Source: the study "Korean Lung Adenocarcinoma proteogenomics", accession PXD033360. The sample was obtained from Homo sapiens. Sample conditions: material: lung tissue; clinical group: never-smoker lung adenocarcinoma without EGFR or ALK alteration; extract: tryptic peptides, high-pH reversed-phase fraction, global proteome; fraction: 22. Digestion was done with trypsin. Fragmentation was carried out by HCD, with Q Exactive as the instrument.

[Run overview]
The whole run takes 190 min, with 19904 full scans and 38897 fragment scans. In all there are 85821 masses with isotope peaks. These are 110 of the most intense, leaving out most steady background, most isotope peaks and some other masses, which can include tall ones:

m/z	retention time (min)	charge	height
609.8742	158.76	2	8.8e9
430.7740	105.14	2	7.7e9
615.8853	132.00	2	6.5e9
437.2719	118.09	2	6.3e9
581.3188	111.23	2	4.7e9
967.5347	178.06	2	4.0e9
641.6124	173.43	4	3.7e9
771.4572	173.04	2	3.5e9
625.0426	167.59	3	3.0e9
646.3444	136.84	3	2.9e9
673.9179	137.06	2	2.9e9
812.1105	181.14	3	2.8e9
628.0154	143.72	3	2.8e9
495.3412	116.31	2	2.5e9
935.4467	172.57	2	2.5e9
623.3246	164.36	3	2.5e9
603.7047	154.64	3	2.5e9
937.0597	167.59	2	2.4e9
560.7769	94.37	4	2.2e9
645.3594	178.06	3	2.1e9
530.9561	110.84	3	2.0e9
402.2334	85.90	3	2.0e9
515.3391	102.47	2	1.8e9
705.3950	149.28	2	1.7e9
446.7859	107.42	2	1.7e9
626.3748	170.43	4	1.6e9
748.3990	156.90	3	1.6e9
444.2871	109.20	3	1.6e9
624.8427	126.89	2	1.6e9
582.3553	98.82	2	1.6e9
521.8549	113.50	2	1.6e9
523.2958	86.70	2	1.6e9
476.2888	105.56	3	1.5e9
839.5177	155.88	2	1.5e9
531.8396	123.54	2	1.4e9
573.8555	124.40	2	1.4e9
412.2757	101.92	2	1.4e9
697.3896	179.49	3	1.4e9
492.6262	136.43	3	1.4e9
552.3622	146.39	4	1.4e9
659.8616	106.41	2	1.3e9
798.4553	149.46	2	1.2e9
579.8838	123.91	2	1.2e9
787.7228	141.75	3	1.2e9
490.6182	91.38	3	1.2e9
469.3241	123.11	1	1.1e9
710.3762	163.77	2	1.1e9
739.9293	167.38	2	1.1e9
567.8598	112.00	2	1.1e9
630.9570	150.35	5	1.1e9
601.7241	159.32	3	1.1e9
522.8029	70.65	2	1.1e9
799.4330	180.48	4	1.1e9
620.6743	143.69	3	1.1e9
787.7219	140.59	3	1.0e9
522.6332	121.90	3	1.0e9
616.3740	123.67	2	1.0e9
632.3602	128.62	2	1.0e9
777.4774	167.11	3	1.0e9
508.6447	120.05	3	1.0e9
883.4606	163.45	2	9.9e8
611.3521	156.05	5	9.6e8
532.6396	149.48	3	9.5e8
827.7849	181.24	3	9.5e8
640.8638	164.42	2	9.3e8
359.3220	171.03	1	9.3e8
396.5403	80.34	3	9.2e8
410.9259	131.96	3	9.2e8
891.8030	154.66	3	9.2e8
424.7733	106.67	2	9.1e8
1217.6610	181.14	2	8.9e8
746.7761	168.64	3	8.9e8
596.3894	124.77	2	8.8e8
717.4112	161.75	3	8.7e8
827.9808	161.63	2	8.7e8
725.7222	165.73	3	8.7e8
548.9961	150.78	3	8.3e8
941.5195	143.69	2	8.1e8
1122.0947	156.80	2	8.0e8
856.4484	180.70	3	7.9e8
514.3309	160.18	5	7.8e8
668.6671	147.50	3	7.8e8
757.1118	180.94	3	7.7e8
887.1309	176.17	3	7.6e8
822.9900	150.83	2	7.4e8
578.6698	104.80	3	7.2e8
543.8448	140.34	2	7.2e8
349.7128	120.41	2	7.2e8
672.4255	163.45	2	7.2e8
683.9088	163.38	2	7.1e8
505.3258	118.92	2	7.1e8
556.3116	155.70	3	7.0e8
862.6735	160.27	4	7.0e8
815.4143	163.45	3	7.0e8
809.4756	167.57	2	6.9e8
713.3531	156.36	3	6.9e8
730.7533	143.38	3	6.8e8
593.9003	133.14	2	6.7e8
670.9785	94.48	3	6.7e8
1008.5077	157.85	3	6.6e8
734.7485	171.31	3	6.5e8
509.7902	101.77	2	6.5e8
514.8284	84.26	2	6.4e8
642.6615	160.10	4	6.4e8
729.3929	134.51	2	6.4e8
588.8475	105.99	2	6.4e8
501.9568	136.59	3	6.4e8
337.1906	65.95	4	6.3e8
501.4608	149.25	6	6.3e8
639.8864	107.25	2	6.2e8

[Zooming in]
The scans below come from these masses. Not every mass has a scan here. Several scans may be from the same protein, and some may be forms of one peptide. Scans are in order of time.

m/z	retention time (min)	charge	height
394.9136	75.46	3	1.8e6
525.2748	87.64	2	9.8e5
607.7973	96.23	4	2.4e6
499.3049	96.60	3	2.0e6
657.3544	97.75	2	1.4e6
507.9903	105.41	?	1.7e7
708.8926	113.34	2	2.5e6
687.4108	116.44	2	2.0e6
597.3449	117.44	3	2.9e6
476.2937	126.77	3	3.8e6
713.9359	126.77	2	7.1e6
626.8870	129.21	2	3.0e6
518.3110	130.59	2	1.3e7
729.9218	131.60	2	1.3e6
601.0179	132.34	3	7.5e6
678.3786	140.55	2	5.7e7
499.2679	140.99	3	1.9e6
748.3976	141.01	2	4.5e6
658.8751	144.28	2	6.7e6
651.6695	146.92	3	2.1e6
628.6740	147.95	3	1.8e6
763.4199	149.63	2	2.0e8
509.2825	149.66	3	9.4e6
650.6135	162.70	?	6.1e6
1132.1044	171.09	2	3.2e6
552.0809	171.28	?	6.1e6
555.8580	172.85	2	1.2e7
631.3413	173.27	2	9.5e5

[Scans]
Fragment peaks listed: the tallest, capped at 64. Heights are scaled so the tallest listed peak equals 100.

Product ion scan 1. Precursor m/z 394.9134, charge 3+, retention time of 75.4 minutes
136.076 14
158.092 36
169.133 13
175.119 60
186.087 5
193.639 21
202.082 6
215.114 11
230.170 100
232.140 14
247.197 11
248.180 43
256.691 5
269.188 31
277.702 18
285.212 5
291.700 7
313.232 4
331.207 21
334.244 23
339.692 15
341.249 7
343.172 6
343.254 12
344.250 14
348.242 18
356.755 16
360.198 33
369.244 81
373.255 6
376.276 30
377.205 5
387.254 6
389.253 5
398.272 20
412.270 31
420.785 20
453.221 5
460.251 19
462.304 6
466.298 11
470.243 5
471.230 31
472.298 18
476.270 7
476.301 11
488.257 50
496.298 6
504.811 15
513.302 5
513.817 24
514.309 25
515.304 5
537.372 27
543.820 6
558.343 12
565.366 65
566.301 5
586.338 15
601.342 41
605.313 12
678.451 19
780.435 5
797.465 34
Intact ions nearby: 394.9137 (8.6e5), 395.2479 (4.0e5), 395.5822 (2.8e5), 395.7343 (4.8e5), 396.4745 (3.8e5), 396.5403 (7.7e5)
Putative peptide: [+229.1629]-RPVLQQGR
Reliability: very strong
Lower-ranked matches: none close
Source protein: Clathrin heavy chain 1 (CLTC, Q00610)
Fragment assignments:
mz,ion
158.09,y1-NH3+
175.12,y1+
186.09,internal QG
193.64,b1++
215.11,y2-NH3+
230.17,whole tag
232.14,y2+
291.70,b3++
343.17,y3-NH3+
348.24,b4++
360.20,y3+
412.27,b5++
466.30,b2-NH3+
471.23,y4-NH3+
476.30,b6++
488.26,y4+
496.30,b7-NH3++
504.81,b7++
565.37,b3-NH3+
601.34,y5+
678.45,b4-NH3+
780.44,y7-NH3+
797.47,y7+

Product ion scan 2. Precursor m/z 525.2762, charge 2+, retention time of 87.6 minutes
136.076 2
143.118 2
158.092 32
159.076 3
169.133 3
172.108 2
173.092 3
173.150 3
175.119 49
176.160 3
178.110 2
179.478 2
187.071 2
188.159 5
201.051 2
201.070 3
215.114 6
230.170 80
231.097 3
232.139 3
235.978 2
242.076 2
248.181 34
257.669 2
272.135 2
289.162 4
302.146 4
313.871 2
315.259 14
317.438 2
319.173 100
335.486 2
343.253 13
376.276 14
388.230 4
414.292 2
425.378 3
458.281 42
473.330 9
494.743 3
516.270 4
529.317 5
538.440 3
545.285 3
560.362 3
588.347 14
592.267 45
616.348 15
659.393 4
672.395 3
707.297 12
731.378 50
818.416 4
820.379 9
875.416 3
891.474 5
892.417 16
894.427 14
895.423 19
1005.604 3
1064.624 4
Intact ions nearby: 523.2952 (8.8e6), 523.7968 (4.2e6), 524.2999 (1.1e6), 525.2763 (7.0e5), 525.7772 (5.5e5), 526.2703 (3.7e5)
Putative peptide: [+229.1629]-LDASDSGR
Reliability: very strong
Lower-ranked matches: none close
Source protein: Bromodomain adjacent to zinc finger domain protein 1A (BAZ1A, Q9NRL2)
Fragment assignments:
mz,ion
158.09,y1-NH3+
159.08,internal AS
175.12,y1+
187.07,internal DA
215.11,y2-NH3+
230.17,whole tag
232.14,y2+
302.15,y3-NH3+
315.26,a1+
319.17,y3+
343.25,b1+
458.28,b2+
516.27,prec-H2O++
529.32,b3+
592.27,y6+
616.35,b4+
707.30,y7+
731.38,b5+
818.42,b6+

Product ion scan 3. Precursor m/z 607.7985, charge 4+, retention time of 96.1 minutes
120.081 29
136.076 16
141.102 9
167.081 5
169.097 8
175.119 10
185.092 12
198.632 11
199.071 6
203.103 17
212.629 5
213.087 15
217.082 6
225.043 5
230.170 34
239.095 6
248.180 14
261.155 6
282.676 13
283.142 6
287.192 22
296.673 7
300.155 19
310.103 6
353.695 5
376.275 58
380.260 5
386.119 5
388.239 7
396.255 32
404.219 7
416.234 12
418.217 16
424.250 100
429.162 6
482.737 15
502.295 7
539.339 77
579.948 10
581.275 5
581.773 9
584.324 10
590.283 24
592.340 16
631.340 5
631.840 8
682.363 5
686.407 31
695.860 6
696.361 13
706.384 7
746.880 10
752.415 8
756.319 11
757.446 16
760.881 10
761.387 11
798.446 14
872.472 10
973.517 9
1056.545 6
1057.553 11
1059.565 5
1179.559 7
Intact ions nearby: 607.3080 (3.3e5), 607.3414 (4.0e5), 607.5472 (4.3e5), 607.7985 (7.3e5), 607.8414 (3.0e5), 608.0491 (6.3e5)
Putative peptide: [+229.1629]-GHPAGGEENM[+15.9949]TETDAFYK[+229.1629]
Reliability: strong
Lower-ranked matches: none close
Source protein: Caspase-6 (CASP6, P55212)
Fragment assignments:
mz,ion
120.08,immonium F
136.08,immonium Y
141.10,internal PA-CO
169.10,internal PA
199.07,internal TD-H2O
212.63,b2++
217.08,internal TD
230.17,whole tag
261.16,b3++
283.14,internal PAGG
287.19,b1+
296.67,b4++
353.70,b6++
376.28,y1+
396.26,a2+
418.22,b7++
424.25,b2+
482.74,b8++
539.34,y2+
592.34,b4+
686.41,y3+
706.38,b6+
757.45,y4+
872.47,y5+
973.52,y6+

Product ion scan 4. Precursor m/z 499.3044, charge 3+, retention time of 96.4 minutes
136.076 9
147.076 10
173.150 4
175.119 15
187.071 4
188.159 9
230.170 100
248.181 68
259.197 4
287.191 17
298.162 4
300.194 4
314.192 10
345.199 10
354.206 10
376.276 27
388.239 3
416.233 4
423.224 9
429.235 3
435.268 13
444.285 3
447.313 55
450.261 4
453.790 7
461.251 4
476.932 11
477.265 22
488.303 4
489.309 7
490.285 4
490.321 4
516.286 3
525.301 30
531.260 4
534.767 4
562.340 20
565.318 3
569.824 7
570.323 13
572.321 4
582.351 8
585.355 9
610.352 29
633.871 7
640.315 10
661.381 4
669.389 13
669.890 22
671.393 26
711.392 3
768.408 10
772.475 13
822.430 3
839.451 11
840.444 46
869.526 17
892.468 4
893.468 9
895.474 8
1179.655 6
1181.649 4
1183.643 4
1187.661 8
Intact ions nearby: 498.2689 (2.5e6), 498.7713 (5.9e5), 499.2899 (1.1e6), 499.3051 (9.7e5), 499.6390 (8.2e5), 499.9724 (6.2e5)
Putative peptide: [+229.1629]-GPSRPPLDAK[+229.1629]
Reliability: very strong
Lower-ranked matches: none close
Source protein: DNA dC->dU-editing enzyme APOBEC-3G (APOBEC3G, Q9HC16)
Fragment assignments:
mz,ion
230.17,whole tag
259.20,a1+
287.19,b1+
314.19,b4++
354.21,b5-NH3++
376.28,y1+
423.22,internal PPLD
435.27,y6++
447.31,y2+
525.30,b8++
562.34,y3+
610.35,b4-NH3+
772.48,y5+
869.53,y6+

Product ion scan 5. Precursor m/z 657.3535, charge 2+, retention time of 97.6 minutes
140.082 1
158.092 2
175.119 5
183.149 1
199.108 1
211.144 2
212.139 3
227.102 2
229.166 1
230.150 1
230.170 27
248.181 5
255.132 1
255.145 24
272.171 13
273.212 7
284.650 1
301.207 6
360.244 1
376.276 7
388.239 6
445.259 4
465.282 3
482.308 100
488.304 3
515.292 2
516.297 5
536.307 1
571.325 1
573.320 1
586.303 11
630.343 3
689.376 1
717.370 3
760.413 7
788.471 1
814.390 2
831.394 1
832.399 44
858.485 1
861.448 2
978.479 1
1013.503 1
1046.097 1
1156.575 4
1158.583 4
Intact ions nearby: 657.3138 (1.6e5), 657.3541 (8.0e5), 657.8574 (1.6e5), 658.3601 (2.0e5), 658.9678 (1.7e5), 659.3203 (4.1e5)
Putative peptide: [+229.1629]-ASGAGGSDPLPR
Reliability: very strong
Lower-ranked matches: none close
Source protein: Protein Wnt-9a (WNT9A, O14904)
Fragment assignments:
mz,ion
158.09,y1-NH3+
175.12,y1+
183.15,internal PL-CO
211.14,internal PL
230.17,whole tag
255.15,y2-NH3+
272.17,y2+
273.21,a1+
301.21,b1+
360.24,a2+
388.24,b2+
445.26,b3+
465.28,y4-NH3+
482.31,y4+
488.30,a4+
516.30,b4+
573.32,b5+
630.34,b6+
689.38,a7+
717.37,b7+
814.39,b8-H2O+
832.40,b8+
1013.50,y11+

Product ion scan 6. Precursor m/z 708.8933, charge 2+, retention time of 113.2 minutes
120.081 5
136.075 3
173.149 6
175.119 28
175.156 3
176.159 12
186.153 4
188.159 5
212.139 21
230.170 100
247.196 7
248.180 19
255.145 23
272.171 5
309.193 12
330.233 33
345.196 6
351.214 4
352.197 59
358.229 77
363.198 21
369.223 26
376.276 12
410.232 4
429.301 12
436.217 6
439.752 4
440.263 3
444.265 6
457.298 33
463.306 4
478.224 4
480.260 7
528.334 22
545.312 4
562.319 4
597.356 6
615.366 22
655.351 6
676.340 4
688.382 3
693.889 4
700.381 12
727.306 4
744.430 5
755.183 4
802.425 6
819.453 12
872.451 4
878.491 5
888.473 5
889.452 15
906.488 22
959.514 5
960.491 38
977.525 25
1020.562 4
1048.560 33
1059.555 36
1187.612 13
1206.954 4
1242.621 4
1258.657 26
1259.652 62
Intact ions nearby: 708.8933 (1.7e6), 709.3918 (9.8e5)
Putative peptide: [+229.1629]-QVASFGSAAPPR
Reliability: very strong
Lower-ranked matches: none close
Source protein: Protein mono-ADP-ribosyltransferase PARP4 (PARP4, Q9UKK3)
Fragment assignments:
mz,ion
120.08,immonium F
175.12,y1+
230.17,whole tag
255.15,y2-NH3+
272.17,y2+
330.23,a1+
351.21,y3-H2O+
352.20,y3-NH3+
358.23,b1+
369.22,y3+
429.30,a2+
440.26,y4+
457.30,b2+
528.33,b3+
597.36,b4-H2O+
615.37,b4+
655.35,y7+
700.38,prec-NH3++
744.43,b5-H2O+
802.43,y8+
819.45,b6+
878.49,a7+
888.47,b7-H2O+
889.45,y9+
906.49,b7+
959.51,b8-H2O+
960.49,y10+
977.53,b8+
1020.56,a9+
1048.56,b9+
1059.56,y11+

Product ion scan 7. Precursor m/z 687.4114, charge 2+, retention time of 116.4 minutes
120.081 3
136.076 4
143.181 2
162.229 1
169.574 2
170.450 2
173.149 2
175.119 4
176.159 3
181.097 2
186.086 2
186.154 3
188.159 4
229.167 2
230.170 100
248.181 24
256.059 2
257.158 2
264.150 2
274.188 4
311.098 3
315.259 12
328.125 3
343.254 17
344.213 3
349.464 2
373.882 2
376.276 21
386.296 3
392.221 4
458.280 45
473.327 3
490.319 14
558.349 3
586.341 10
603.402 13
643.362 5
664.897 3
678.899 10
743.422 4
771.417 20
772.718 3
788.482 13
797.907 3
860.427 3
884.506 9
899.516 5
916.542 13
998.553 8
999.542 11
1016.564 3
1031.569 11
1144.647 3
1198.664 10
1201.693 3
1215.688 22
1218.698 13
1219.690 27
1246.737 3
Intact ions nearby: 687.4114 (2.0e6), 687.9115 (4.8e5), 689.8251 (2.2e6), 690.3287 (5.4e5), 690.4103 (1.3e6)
Putative peptide: [+229.1629]-LDQGQLNK[+229.1629]
Reliability: very strong
Lower-ranked matches: none close
Source protein: Clathrin heavy chain 1 (CLTC, Q00610) (or a close relative)
Fragment assignments:
mz,ion
186.09,internal QG
230.17,whole tag
315.26,a1+
343.25,b1+
376.28,y1+
458.28,b2+
490.32,y2+
558.35,a3+
586.34,b3+
603.40,y3+
643.36,b4+
678.90,prec-NH3++
743.42,a5+
771.42,b5+
788.48,y5+
884.51,b6+
899.52,y6-NH3+
916.54,y6+
998.55,b7+
1031.57,y7+

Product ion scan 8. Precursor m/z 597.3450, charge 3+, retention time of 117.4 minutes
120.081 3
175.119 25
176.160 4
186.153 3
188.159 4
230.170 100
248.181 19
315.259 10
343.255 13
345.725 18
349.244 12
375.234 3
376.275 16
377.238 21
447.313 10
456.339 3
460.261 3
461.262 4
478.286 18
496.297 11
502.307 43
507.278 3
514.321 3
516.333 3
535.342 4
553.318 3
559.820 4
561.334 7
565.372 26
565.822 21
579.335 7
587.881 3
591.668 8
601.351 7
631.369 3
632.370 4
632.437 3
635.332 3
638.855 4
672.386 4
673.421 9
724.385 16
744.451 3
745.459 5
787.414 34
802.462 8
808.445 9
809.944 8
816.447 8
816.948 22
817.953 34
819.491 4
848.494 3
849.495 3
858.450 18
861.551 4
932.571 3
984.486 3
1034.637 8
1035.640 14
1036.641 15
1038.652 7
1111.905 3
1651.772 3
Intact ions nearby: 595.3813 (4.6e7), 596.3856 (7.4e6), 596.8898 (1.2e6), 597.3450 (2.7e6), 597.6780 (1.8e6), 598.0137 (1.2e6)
Putative peptide: [+229.1629]-LGNSADALESAK[+229.1629]R
Reliability: very strong
Lower-ranked matches: none close
Source protein: Peroxisomal membrane protein 11B (PEX11B, O96011)
Fragment assignments:
mz,ion
175.12,y1+
230.17,whole tag
315.26,a1+
343.26,b1+
345.73,y4++
502.31,y7++
514.32,b3+
516.33,internal SAK[+229.1629]
559.82,y8++
591.67,prec-NH3+++
601.35,b4+
638.86,y10++
672.39,b5+
673.42,y4-NH3+
724.39,y12++
787.41,b6+
802.46,y5-NH3+
819.49,y5+
858.45,b7+
932.57,y6+

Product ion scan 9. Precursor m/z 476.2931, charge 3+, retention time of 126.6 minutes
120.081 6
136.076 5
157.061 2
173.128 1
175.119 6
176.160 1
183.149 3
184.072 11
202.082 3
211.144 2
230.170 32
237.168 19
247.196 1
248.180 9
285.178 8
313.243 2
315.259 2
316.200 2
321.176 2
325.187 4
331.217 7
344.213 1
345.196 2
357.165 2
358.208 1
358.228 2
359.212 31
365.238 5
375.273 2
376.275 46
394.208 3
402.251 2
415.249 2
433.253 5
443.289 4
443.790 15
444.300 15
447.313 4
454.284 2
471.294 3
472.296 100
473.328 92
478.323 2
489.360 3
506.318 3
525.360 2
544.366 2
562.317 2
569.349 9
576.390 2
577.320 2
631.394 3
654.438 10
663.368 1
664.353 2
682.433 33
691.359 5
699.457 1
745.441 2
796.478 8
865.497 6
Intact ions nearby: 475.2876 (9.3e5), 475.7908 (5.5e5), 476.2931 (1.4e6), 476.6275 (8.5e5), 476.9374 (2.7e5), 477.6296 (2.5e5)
Putative peptide: [+229.1629]-EIPLNSAPK[+229.1629]
Reliability: very strong
Lower-ranked matches: none close
Source protein: Protein SYS1 homolog (SYS1, Q8N2H4)
Fragment assignments:
mz,ion
183.15,internal IP-CO
184.07,internal NS-H2O
202.08,internal NS
211.14,internal IP
230.17,whole tag
237.17,y2++
316.20,y4++
325.19,internal PLN
331.22,a1+
359.21,b1+
376.28,y1+
444.30,a2+
454.28,b2-H2O+
472.30,b2+
473.33,y2+
544.37,y3+
569.35,b3+
631.39,y4+
654.44,a4+
682.43,b4+
745.44,y5+
796.48,b5+
865.50,b6-H2O+

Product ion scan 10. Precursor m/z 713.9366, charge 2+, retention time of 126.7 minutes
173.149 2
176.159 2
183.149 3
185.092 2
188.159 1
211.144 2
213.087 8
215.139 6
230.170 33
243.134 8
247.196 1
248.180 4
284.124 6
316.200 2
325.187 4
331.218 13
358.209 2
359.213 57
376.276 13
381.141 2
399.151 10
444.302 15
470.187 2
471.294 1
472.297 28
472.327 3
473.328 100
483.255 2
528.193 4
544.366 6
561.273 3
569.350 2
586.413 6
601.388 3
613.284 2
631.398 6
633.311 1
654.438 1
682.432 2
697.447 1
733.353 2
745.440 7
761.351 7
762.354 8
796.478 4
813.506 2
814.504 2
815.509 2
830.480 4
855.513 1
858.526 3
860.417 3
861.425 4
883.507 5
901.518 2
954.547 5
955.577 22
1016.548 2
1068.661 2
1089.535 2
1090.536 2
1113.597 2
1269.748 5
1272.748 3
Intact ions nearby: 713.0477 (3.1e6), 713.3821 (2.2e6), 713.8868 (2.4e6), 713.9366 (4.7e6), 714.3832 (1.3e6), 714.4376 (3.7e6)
The same neutral mass as scan 9, at another charge and at about the same time. The peaks in common include scan 9's b4+, b5+, y1+, y2+, y3+, y4+, y4++ and y5+.
Putative peptide: [+229.1629]-EIPLNSAPK[+229.1629]
Reliability: very strong
Lower-ranked matches: none close
Source protein: Protein SYS1 homolog (SYS1, Q8N2H4)
Fragment assignments:
mz,ion
183.15,internal IP-CO
211.14,internal IP
230.17,whole tag
316.20,y4++
325.19,internal PLN
331.22,a1+
359.21,b1+
376.28,y1+
444.30,a2+
472.30,b2+
473.33,y2+
483.26,internal PLNSA
544.37,y3+
569.35,b3+
631.40,y4+
654.44,a4+
682.43,b4+
745.44,y5+
796.48,b5+
855.51,a6+
858.53,y6+
883.51,b6+
954.55,b7+
955.58,y7+
1068.66,y8+

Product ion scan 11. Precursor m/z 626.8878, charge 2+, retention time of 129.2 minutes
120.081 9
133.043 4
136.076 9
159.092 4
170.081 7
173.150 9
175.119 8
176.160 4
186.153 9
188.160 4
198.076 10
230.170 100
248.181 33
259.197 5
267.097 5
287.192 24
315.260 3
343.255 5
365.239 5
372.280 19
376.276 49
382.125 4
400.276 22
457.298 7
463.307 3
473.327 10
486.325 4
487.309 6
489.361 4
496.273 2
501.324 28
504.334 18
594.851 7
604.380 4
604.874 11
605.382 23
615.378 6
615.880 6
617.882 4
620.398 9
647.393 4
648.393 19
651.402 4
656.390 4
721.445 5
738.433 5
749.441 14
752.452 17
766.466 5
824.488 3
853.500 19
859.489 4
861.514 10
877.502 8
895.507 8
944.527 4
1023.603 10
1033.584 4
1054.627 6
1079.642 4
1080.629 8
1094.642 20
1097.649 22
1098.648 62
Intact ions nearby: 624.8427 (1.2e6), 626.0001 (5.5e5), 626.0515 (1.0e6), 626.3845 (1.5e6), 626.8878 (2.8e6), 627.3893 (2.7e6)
Putative peptide: [+229.1629]-GLTFTQK[+229.1629]
Reliability: very strong
Lower-ranked matches: none close
Source protein: Non-selective voltage-gated ion channel VDAC3 (VDAC3, Q9Y277)
Fragment assignments:
mz,ion
120.08,immonium F
230.17,whole tag
259.20,a1+
287.19,b1+
372.28,a2+
376.28,y1+
400.28,b2+
473.33,a3+
486.33,y2-H2O+
487.31,y2-NH3+
501.32,b3+
504.33,y2+
605.38,y3+
617.88,prec-H2O++
620.40,a4+
648.39,b4+
721.45,a5+
749.44,b5+
752.45,y4+
853.50,y5+
859.49,b6-H2O+
877.50,b6+

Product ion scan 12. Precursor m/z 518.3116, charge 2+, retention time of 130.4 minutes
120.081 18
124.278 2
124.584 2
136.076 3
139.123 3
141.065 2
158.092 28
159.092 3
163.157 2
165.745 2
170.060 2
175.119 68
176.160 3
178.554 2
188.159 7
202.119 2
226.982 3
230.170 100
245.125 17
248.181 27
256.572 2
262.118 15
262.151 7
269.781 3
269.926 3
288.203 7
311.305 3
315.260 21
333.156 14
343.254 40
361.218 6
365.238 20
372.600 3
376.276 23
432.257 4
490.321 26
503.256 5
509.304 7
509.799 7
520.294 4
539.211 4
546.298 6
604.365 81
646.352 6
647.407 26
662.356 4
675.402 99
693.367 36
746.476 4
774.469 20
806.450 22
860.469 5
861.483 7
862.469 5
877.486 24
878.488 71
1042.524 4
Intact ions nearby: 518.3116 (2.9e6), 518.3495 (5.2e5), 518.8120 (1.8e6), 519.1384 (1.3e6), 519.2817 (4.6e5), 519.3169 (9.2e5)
Putative peptide: [+229.1629]-LFNAVSR
Reliability: very strong
Lower-ranked matches: none close
Source protein: Transient receptor potential cation channel subfamily V member 2 (TRPV2, Q9Y5S1)
Fragment assignments:
mz,ion
120.08,immonium F
158.09,y1-NH3+
175.12,y1+
230.17,whole tag
245.13,y2-NH3+
262.12,internal FN
262.15,y2+
315.26,a1+
333.16,internal FNA
343.25,b1+
361.22,y3+
432.26,y4+
490.32,b2+
509.30,prec-H2O++
509.80,prec-NH3++
546.30,y5+
604.37,b3+
647.41,a4+
675.40,b4+
693.37,y6+
746.48,a5+
774.47,b5+

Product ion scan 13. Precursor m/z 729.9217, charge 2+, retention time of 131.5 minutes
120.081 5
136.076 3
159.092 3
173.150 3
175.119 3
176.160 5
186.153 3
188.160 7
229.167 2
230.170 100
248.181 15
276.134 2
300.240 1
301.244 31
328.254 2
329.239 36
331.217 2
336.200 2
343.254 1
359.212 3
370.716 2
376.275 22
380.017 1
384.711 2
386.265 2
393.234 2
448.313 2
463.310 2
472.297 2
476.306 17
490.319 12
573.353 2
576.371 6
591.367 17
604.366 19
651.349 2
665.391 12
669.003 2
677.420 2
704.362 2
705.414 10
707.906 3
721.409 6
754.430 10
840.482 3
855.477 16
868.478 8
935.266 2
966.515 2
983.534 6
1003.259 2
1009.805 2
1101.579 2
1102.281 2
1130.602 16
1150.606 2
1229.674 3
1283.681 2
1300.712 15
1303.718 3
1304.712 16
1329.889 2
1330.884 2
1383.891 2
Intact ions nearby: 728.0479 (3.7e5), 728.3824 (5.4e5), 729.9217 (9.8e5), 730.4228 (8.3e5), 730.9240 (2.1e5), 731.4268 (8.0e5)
Putative peptide: [+229.1629]-VFQTYTNK[+229.1629]
Reliability: very strong
Lower-ranked matches: none close
Source protein: Protein mono-ADP-ribosyltransferase PARP4 (PARP4, Q9UKK3)
Fragment assignments:
mz,ion
120.08,immonium F
136.08,immonium Y
230.17,whole tag
276.13,internal FQ
301.24,a1+
329.24,b1+
376.28,y1+
448.31,a2+
476.31,b2+
490.32,y2+
573.35,y3-H2O+
576.37,a3+
591.37,y3+
604.37,b3+
677.42,a4+
705.41,b4+
721.41,prec-NH3++
754.43,y4+
840.48,a5+
855.48,y5+
868.48,b5+
966.52,y6-NH3+
983.53,y6+
1130.60,y7+

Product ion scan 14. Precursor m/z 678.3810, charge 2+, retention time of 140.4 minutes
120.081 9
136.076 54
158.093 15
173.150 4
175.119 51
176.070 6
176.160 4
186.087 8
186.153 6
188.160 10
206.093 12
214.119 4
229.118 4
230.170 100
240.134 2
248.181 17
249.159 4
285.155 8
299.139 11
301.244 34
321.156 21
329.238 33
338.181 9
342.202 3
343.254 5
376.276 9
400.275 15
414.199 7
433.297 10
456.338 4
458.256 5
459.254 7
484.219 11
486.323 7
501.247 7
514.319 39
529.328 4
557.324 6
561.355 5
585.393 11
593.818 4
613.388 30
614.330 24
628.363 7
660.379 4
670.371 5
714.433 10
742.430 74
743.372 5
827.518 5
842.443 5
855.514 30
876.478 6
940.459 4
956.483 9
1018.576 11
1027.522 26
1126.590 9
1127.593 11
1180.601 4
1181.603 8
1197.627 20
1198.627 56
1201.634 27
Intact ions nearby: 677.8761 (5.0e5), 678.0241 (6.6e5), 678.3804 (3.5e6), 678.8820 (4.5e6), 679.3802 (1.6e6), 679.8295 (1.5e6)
Putative peptide: [+229.1629]-VANVELYYR
Reliability: very strong
Lower-ranked matches: none close
Source protein: Clathrin heavy chain 1 (CLTC, Q00610)
Fragment assignments:
mz,ion
136.08,immonium Y
158.09,y1-NH3+
175.12,y1+
186.09,internal AN
214.12,internal NV
229.12,internal VE
230.17,whole tag
285.16,internal ANV
301.24,a1+
321.16,y2-NH3+
329.24,b1+
338.18,y2+
342.20,internal VEL
400.28,b2+
414.20,internal ANVE
484.22,y3-NH3+
486.32,a3+
501.25,y3+
514.32,b3+
585.39,a4+
613.39,b4+
614.33,y4+
714.43,a5+
742.43,b5+
743.37,y5+
827.52,a6+
842.44,y6+
855.51,b6+
956.48,y7+
1018.58,b7+
1027.52,y8+

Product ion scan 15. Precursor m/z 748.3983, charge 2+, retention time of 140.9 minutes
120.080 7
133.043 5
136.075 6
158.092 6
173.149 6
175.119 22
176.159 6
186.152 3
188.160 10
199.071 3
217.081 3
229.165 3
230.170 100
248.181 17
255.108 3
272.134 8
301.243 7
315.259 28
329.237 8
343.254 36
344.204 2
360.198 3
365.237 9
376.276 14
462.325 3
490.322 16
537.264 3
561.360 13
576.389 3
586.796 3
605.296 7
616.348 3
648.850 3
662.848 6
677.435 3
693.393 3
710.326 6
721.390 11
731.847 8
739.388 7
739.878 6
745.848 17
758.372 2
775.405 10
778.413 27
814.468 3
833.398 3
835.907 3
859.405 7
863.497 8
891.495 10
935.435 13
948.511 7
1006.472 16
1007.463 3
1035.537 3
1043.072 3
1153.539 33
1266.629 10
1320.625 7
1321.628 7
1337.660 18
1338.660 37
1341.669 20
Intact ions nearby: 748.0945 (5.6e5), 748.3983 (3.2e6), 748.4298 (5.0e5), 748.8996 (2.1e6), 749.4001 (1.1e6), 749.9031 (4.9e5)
Putative peptide: [+229.1629]-LFAC[+57.0215]GIGSTANR
Reliability: very strong
Lower-ranked matches: none close
Source protein: Protein mono-ADP-ribosyltransferase PARP4 (PARP4, Q9UKK3)
Fragment assignments:
mz,ion
120.08,immonium F
133.04,immonium C(cam)
158.09,y1-NH3+
175.12,y1+
230.17,whole tag
272.13,y2-NH3+
315.26,a1+
343.25,b1+
360.20,y3+
462.33,a2+
490.32,b2+
561.36,b3+
605.30,y6+
693.39,a4+
721.39,b4+
739.39,prec-H2O++
739.88,prec-NH3++
758.37,y8-NH3+
775.41,y8+
778.41,b5+
863.50,a6+
891.50,b6+
935.44,y9+
948.51,b7+
1006.47,y10+
1153.54,y11+

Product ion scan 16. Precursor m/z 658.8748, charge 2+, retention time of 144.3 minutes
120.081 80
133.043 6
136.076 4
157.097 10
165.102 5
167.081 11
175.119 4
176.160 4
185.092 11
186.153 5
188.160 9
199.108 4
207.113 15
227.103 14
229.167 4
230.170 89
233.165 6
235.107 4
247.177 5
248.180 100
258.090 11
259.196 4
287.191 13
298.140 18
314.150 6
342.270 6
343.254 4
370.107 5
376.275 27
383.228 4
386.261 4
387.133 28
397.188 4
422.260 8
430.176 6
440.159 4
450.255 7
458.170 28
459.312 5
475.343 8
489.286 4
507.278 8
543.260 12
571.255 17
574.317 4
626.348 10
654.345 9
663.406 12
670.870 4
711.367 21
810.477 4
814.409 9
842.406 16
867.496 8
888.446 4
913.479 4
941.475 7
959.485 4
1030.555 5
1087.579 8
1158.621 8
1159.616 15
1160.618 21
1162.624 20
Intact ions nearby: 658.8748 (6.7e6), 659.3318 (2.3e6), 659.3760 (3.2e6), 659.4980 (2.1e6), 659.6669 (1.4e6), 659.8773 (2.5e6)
Putative peptide: [+229.1629]-GYGFGMVK[+229.1629]
Reliability: very strong
Lower-ranked matches: none close
Source protein: Non-selective voltage-gated ion channel VDAC3 (VDAC3, Q9Y277)
Fragment assignments:
mz,ion
120.08,immonium F
136.08,immonium Y
230.17,whole tag
259.20,a1+
287.19,b1+
376.28,y1+
422.26,a2+
450.26,b2+
475.34,y2+
507.28,b3+
626.35,a4+
654.35,b4+
663.41,y4+
711.37,b5+
810.48,y5+
814.41,a6+
842.41,b6+
867.50,y6+
913.48,a7+
941.48,b7+
1030.56,y7+

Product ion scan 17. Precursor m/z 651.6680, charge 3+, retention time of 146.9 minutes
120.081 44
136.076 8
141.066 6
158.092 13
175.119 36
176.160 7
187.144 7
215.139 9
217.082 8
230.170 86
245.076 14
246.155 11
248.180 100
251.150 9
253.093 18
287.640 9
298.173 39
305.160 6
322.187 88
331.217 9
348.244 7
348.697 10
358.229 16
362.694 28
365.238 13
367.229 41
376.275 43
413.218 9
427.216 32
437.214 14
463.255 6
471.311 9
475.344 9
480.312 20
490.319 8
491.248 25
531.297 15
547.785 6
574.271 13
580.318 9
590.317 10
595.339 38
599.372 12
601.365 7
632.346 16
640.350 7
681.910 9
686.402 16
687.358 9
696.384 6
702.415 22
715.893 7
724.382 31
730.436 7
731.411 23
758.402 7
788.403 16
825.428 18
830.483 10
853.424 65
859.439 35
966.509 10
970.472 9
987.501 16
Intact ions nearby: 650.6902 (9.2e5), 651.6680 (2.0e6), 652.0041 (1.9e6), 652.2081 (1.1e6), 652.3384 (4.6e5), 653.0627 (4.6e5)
Putative peptide: [+229.1629]-HLDEELQATLHDFR
Reliability: strong
Lower-ranked matches: none close
Source protein: Pulmonary surfactant-associated protein A1 (SFTPA1, Q8IWL2) (or a close relative)
Fragment assignments:
mz,ion
120.08,immonium F
158.09,y1-NH3+
175.12,y1+
187.14,internal TL-CO
215.14,internal TL
217.08,internal DE-CO
230.17,whole tag
245.08,internal DE
251.15,internal LH
253.09,internal HD
287.64,y4++
298.17,b3++
305.16,y2-NH3+
322.19,y2+
362.69,b4++
367.23,b1+
427.22,b5++
437.21,y3+
480.31,b2+
547.79,b7++
574.27,y4+
595.34,b3+
687.36,y5+
696.38,a4+
724.38,b4+
788.40,y6+
825.43,a5+
853.42,b5+
859.44,y7+
966.51,b6+
970.47,y8-NH3+
987.50,y8+

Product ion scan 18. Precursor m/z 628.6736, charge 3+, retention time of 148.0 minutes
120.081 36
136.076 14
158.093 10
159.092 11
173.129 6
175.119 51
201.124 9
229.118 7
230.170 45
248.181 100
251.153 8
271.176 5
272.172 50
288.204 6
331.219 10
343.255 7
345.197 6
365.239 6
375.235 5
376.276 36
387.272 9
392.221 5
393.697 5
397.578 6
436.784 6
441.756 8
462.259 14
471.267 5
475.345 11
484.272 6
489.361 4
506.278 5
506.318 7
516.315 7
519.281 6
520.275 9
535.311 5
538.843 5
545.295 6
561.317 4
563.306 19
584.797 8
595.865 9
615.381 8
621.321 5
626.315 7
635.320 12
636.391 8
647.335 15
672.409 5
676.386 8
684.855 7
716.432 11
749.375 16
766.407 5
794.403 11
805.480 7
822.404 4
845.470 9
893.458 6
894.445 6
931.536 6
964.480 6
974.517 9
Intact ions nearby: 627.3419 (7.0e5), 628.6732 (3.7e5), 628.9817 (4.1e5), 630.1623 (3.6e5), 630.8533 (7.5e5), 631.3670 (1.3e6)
Putative peptide: [+229.1629]-DRYFVEETVEVIR
Reliability: very strong
Lower-ranked matches: none close
Source protein: Bromodomain adjacent to zinc finger domain protein 1A (BAZ1A, Q9NRL2)
Fragment assignments:
mz,ion
120.08,immonium F
136.08,immonium Y
158.09,y1-NH3+
175.12,y1+
230.17,whole tag
251.15,b2++
271.18,y2-NH3+
288.20,y2+
345.20,b1+
387.27,y3+
484.27,b2-NH3+
516.32,y4+
520.28,b6++
584.80,b7++
615.38,y5+
626.32,b8-H2O++
635.32,b8++
647.34,b3-NH3+
684.86,b9++
716.43,y6+
749.38,b10++
794.40,b4-NH3+
845.47,y7+
974.52,y8+

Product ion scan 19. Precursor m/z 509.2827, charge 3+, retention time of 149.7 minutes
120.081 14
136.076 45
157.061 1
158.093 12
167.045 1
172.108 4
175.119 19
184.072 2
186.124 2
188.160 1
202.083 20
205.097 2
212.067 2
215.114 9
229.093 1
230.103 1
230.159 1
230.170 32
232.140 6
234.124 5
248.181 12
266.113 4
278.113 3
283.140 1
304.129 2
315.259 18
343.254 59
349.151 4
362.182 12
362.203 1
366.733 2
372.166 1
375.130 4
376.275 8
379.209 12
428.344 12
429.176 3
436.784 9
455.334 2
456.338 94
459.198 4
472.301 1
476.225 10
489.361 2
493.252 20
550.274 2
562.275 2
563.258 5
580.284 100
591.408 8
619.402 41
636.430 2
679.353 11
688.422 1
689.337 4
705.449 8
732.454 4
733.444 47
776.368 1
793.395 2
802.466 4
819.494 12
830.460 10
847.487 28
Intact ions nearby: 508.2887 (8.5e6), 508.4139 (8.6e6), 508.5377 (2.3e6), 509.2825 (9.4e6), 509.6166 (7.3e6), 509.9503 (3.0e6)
Putative peptide: [+229.1629]-LLYNNVSNFGR
Reliability: very strong
Lower-ranked matches: none close
Source protein: Clathrin heavy chain 1 (CLTC, Q00610)
Fragment assignments:
mz,ion
120.08,immonium F
136.08,immonium Y
158.09,y1-NH3+
175.12,y1+
184.07,internal SN-H2O
202.08,internal SN
205.10,internal FG
215.11,y2-NH3+
229.09,internal NN
230.17,whole tag
232.14,y2+
278.11,internal YN
315.26,a1+
343.25,b1+
349.15,internal SNF
362.18,y3-NH3+
379.21,y3+
428.34,a2+
456.34,b2+
476.23,y4-NH3+
493.25,y4+
562.28,y5-H2O+
563.26,y5-NH3+
580.28,y5+
591.41,a3+
619.40,b3+
679.35,y6+
705.45,a4+
733.44,b4+
776.37,y7-NH3+
793.40,y7+
819.49,a5+
830.46,b5-NH3+
847.49,b5+

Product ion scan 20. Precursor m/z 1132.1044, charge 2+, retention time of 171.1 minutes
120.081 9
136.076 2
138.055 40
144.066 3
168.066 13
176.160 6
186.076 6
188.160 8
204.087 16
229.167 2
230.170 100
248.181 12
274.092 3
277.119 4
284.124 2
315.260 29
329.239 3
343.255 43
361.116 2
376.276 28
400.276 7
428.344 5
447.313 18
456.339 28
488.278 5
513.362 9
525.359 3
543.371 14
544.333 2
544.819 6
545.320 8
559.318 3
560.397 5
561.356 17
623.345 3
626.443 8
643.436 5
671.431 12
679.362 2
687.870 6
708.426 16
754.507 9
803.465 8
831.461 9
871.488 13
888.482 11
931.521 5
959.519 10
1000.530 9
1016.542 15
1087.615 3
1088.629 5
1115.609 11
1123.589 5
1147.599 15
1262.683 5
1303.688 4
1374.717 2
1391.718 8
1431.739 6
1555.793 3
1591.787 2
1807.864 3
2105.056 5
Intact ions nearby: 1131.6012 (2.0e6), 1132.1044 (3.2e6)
Putative peptide: [+229.1629]-ILSQC[+57.0215]GAGVFEYFNAK[+229.1629] at M+1
Reliability: very strong
Lower-ranked matches: none close
Source protein: Protein mono-ADP-ribosyltransferase PARP4 (PARP4, Q9UKK3)
Fragment assignments:
mz,ion
120.08,immonium F
136.08,immonium Y
230.17,whole tag
277.12,internal FE
315.26,a1+
343.26,b1+
376.28,y1+
428.34,a2+
447.31,y2+
456.34,b2+
525.36,b3-H2O+
543.37,b3+
544.33,y3-NH3+
561.36,y3+
643.44,a4+
671.43,b4+
687.87,y10++
708.43,y4+
803.47,a5+
831.46,b5+
871.49,y5+
888.48,b6+
931.52,a7+
959.52,b7+
1000.53,y6+
1016.54,b8+
1087.62,a9+
1115.61,b9+
1147.60,y7+
1262.68,b10+
1303.69,y9+
1374.72,y10+
1391.72,b11+
1431.74,y11+
1591.79,y12+

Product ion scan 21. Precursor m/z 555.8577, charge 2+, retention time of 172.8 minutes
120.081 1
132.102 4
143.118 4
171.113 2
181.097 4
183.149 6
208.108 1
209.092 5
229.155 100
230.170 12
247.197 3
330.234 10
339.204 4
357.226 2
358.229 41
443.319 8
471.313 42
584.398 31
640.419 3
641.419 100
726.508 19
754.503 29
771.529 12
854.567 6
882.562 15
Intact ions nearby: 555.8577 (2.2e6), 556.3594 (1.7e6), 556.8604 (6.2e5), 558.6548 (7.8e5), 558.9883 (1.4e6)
Putative peptide: [+229.1629]-QLLGLQPI
Reliability: very strong
Lower-ranked matches: none close
Source protein: Protein mono-ADP-ribosyltransferase PARP4 (PARP4, Q9UKK3)
Fragment assignments:
mz,ion
132.10,y1+
143.12,internal LG-CO
171.11,internal LG
229.16,y2+
230.17,whole tag
330.23,a1+
339.20,y3-H2O+
358.23,b1+
443.32,a2+
471.31,b2+
584.40,b3+
641.42,b4+
726.51,a5+
754.50,b5+
854.57,a6+
882.56,b6+

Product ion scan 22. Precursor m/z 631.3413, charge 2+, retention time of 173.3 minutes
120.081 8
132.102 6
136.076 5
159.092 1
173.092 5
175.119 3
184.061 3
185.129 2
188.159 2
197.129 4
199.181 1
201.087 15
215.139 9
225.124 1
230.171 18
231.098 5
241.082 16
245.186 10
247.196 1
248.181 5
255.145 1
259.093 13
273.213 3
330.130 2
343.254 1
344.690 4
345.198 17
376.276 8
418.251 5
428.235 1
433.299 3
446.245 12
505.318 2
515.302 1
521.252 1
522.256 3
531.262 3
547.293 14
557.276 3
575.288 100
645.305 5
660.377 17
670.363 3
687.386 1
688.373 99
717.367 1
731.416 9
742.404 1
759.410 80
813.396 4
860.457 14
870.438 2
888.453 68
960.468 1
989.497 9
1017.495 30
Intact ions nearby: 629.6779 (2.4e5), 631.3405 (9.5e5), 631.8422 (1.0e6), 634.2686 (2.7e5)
Putative peptide: [+229.1629]-DTELAEELL
Reliability: very strong
Lower-ranked matches: none close
Source protein: Clathrin heavy chain 1 (CLTC, Q00610)
Fragment assignments:
mz,ion
132.10,y1+
173.09,internal AE-CO
185.13,internal LA
201.09,internal AE
230.17,whole tag
231.10,internal TE
241.08,internal EE-H2O
245.19,y2+
259.09,internal EE
330.13,internal AEE
345.20,b1+
418.25,a2+
428.24,b2-H2O+
446.25,b2+
547.29,a3+
557.28,b3-H2O+
575.29,b3+
660.38,a4+
670.36,b4-H2O+
688.37,b4+
731.42,a5+
759.41,b5+
860.46,a6+
870.44,b6-H2O+
888.45,b6+
989.50,a7+
1017.50,b7+

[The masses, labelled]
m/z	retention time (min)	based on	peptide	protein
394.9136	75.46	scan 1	[+229.1629]-RPVLQQGR	CLTC
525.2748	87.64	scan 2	[+229.1629]-LDASDSGR	BAZ1A
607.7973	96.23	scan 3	[+229.1629]-GHPAGGEENM[+15.9949]TETDAFYK[+229.1629]	CASP6
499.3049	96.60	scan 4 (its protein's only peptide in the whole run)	[+229.1629]-GPSRPPLDAK[+229.1629]	APOBEC3G (rests on one peptide)
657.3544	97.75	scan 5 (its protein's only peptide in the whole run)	[+229.1629]-ASGAGGSDPLPR	WNT9A (rests on one peptide)
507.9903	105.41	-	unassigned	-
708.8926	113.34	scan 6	[+229.1629]-QVASFGSAAPPR	PARP4
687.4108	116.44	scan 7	[+229.1629]-LDQGQLNK[+229.1629]	CLTC (or a close relative)
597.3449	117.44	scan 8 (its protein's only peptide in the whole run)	[+229.1629]-LGNSADALESAK[+229.1629]R	PEX11B (rests on one peptide)
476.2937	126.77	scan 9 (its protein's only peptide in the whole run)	[+229.1629]-EIPLNSAPK[+229.1629]	SYS1 (rests on one peptide)
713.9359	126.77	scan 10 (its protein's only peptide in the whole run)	[+229.1629]-EIPLNSAPK[+229.1629]	SYS1 (rests on one peptide)
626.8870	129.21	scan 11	[+229.1629]-GLTFTQK[+229.1629]	VDAC3
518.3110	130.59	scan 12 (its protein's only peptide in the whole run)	[+229.1629]-LFNAVSR	TRPV2 (rests on one peptide)
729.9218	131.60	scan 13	[+229.1629]-VFQTYTNK[+229.1629]	PARP4
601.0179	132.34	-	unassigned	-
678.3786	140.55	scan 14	[+229.1629]-VANVELYYR	CLTC
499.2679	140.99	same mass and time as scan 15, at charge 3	[+229.1629]-LFAC[+57.0215]GIGSTANR	PARP4
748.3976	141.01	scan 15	[+229.1629]-LFAC[+57.0215]GIGSTANR	PARP4
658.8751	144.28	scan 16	[+229.1629]-GYGFGMVK[+229.1629]	VDAC3
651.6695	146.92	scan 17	[+229.1629]-HLDEELQATLHDFR	SFTPA1 (or a close relative)
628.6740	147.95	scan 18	[+229.1629]-DRYFVEETVEVIR	BAZ1A
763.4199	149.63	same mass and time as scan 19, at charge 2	[+229.1629]-LLYNNVSNFGR	CLTC
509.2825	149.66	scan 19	[+229.1629]-LLYNNVSNFGR	CLTC
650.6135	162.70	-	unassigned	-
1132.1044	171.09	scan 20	[+229.1629]-ILSQC[+57.0215]GAGVFEYFNAK[+229.1629] at M+1	PARP4
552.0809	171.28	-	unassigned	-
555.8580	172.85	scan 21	[+229.1629]-QLLGLQPI	PARP4
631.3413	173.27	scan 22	[+229.1629]-DTELAEELL	CLTC

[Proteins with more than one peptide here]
- Scans 1, 7, 14, 19 and 22: 5 peptides of Clathrin heavy chain 1 (CLTC, Q00610). These scans cover residues 422-429, 437-444, 1216-1226, 1398-1406 and 1546-1554 of its 1675 residues. 1 of the peptides could also come from a close relative.
- Scans 2 and 18: 2 peptides of Bromodomain adjacent to zinc finger domain protein 1A (BAZ1A, Q9NRL2). These scans cover residues 114-126 and 1100-1107 of its 1556 residues.
- Scans 6, 13, 15, 20 and 21: 5 peptides of Protein mono-ADP-ribosyltransferase PARP4 (PARP4, Q9UKK3). These scans cover residues 641-648, 999-1010, 1015-1030, 1346-1357 and 1702-1709 of its 1724 residues.
- Scans 11 and 16: 2 peptides of Non-selective voltage-gated ion channel VDAC3 (VDAC3, Q9Y277). These scans cover residues 21-28 and 68-74 of its 283 residues.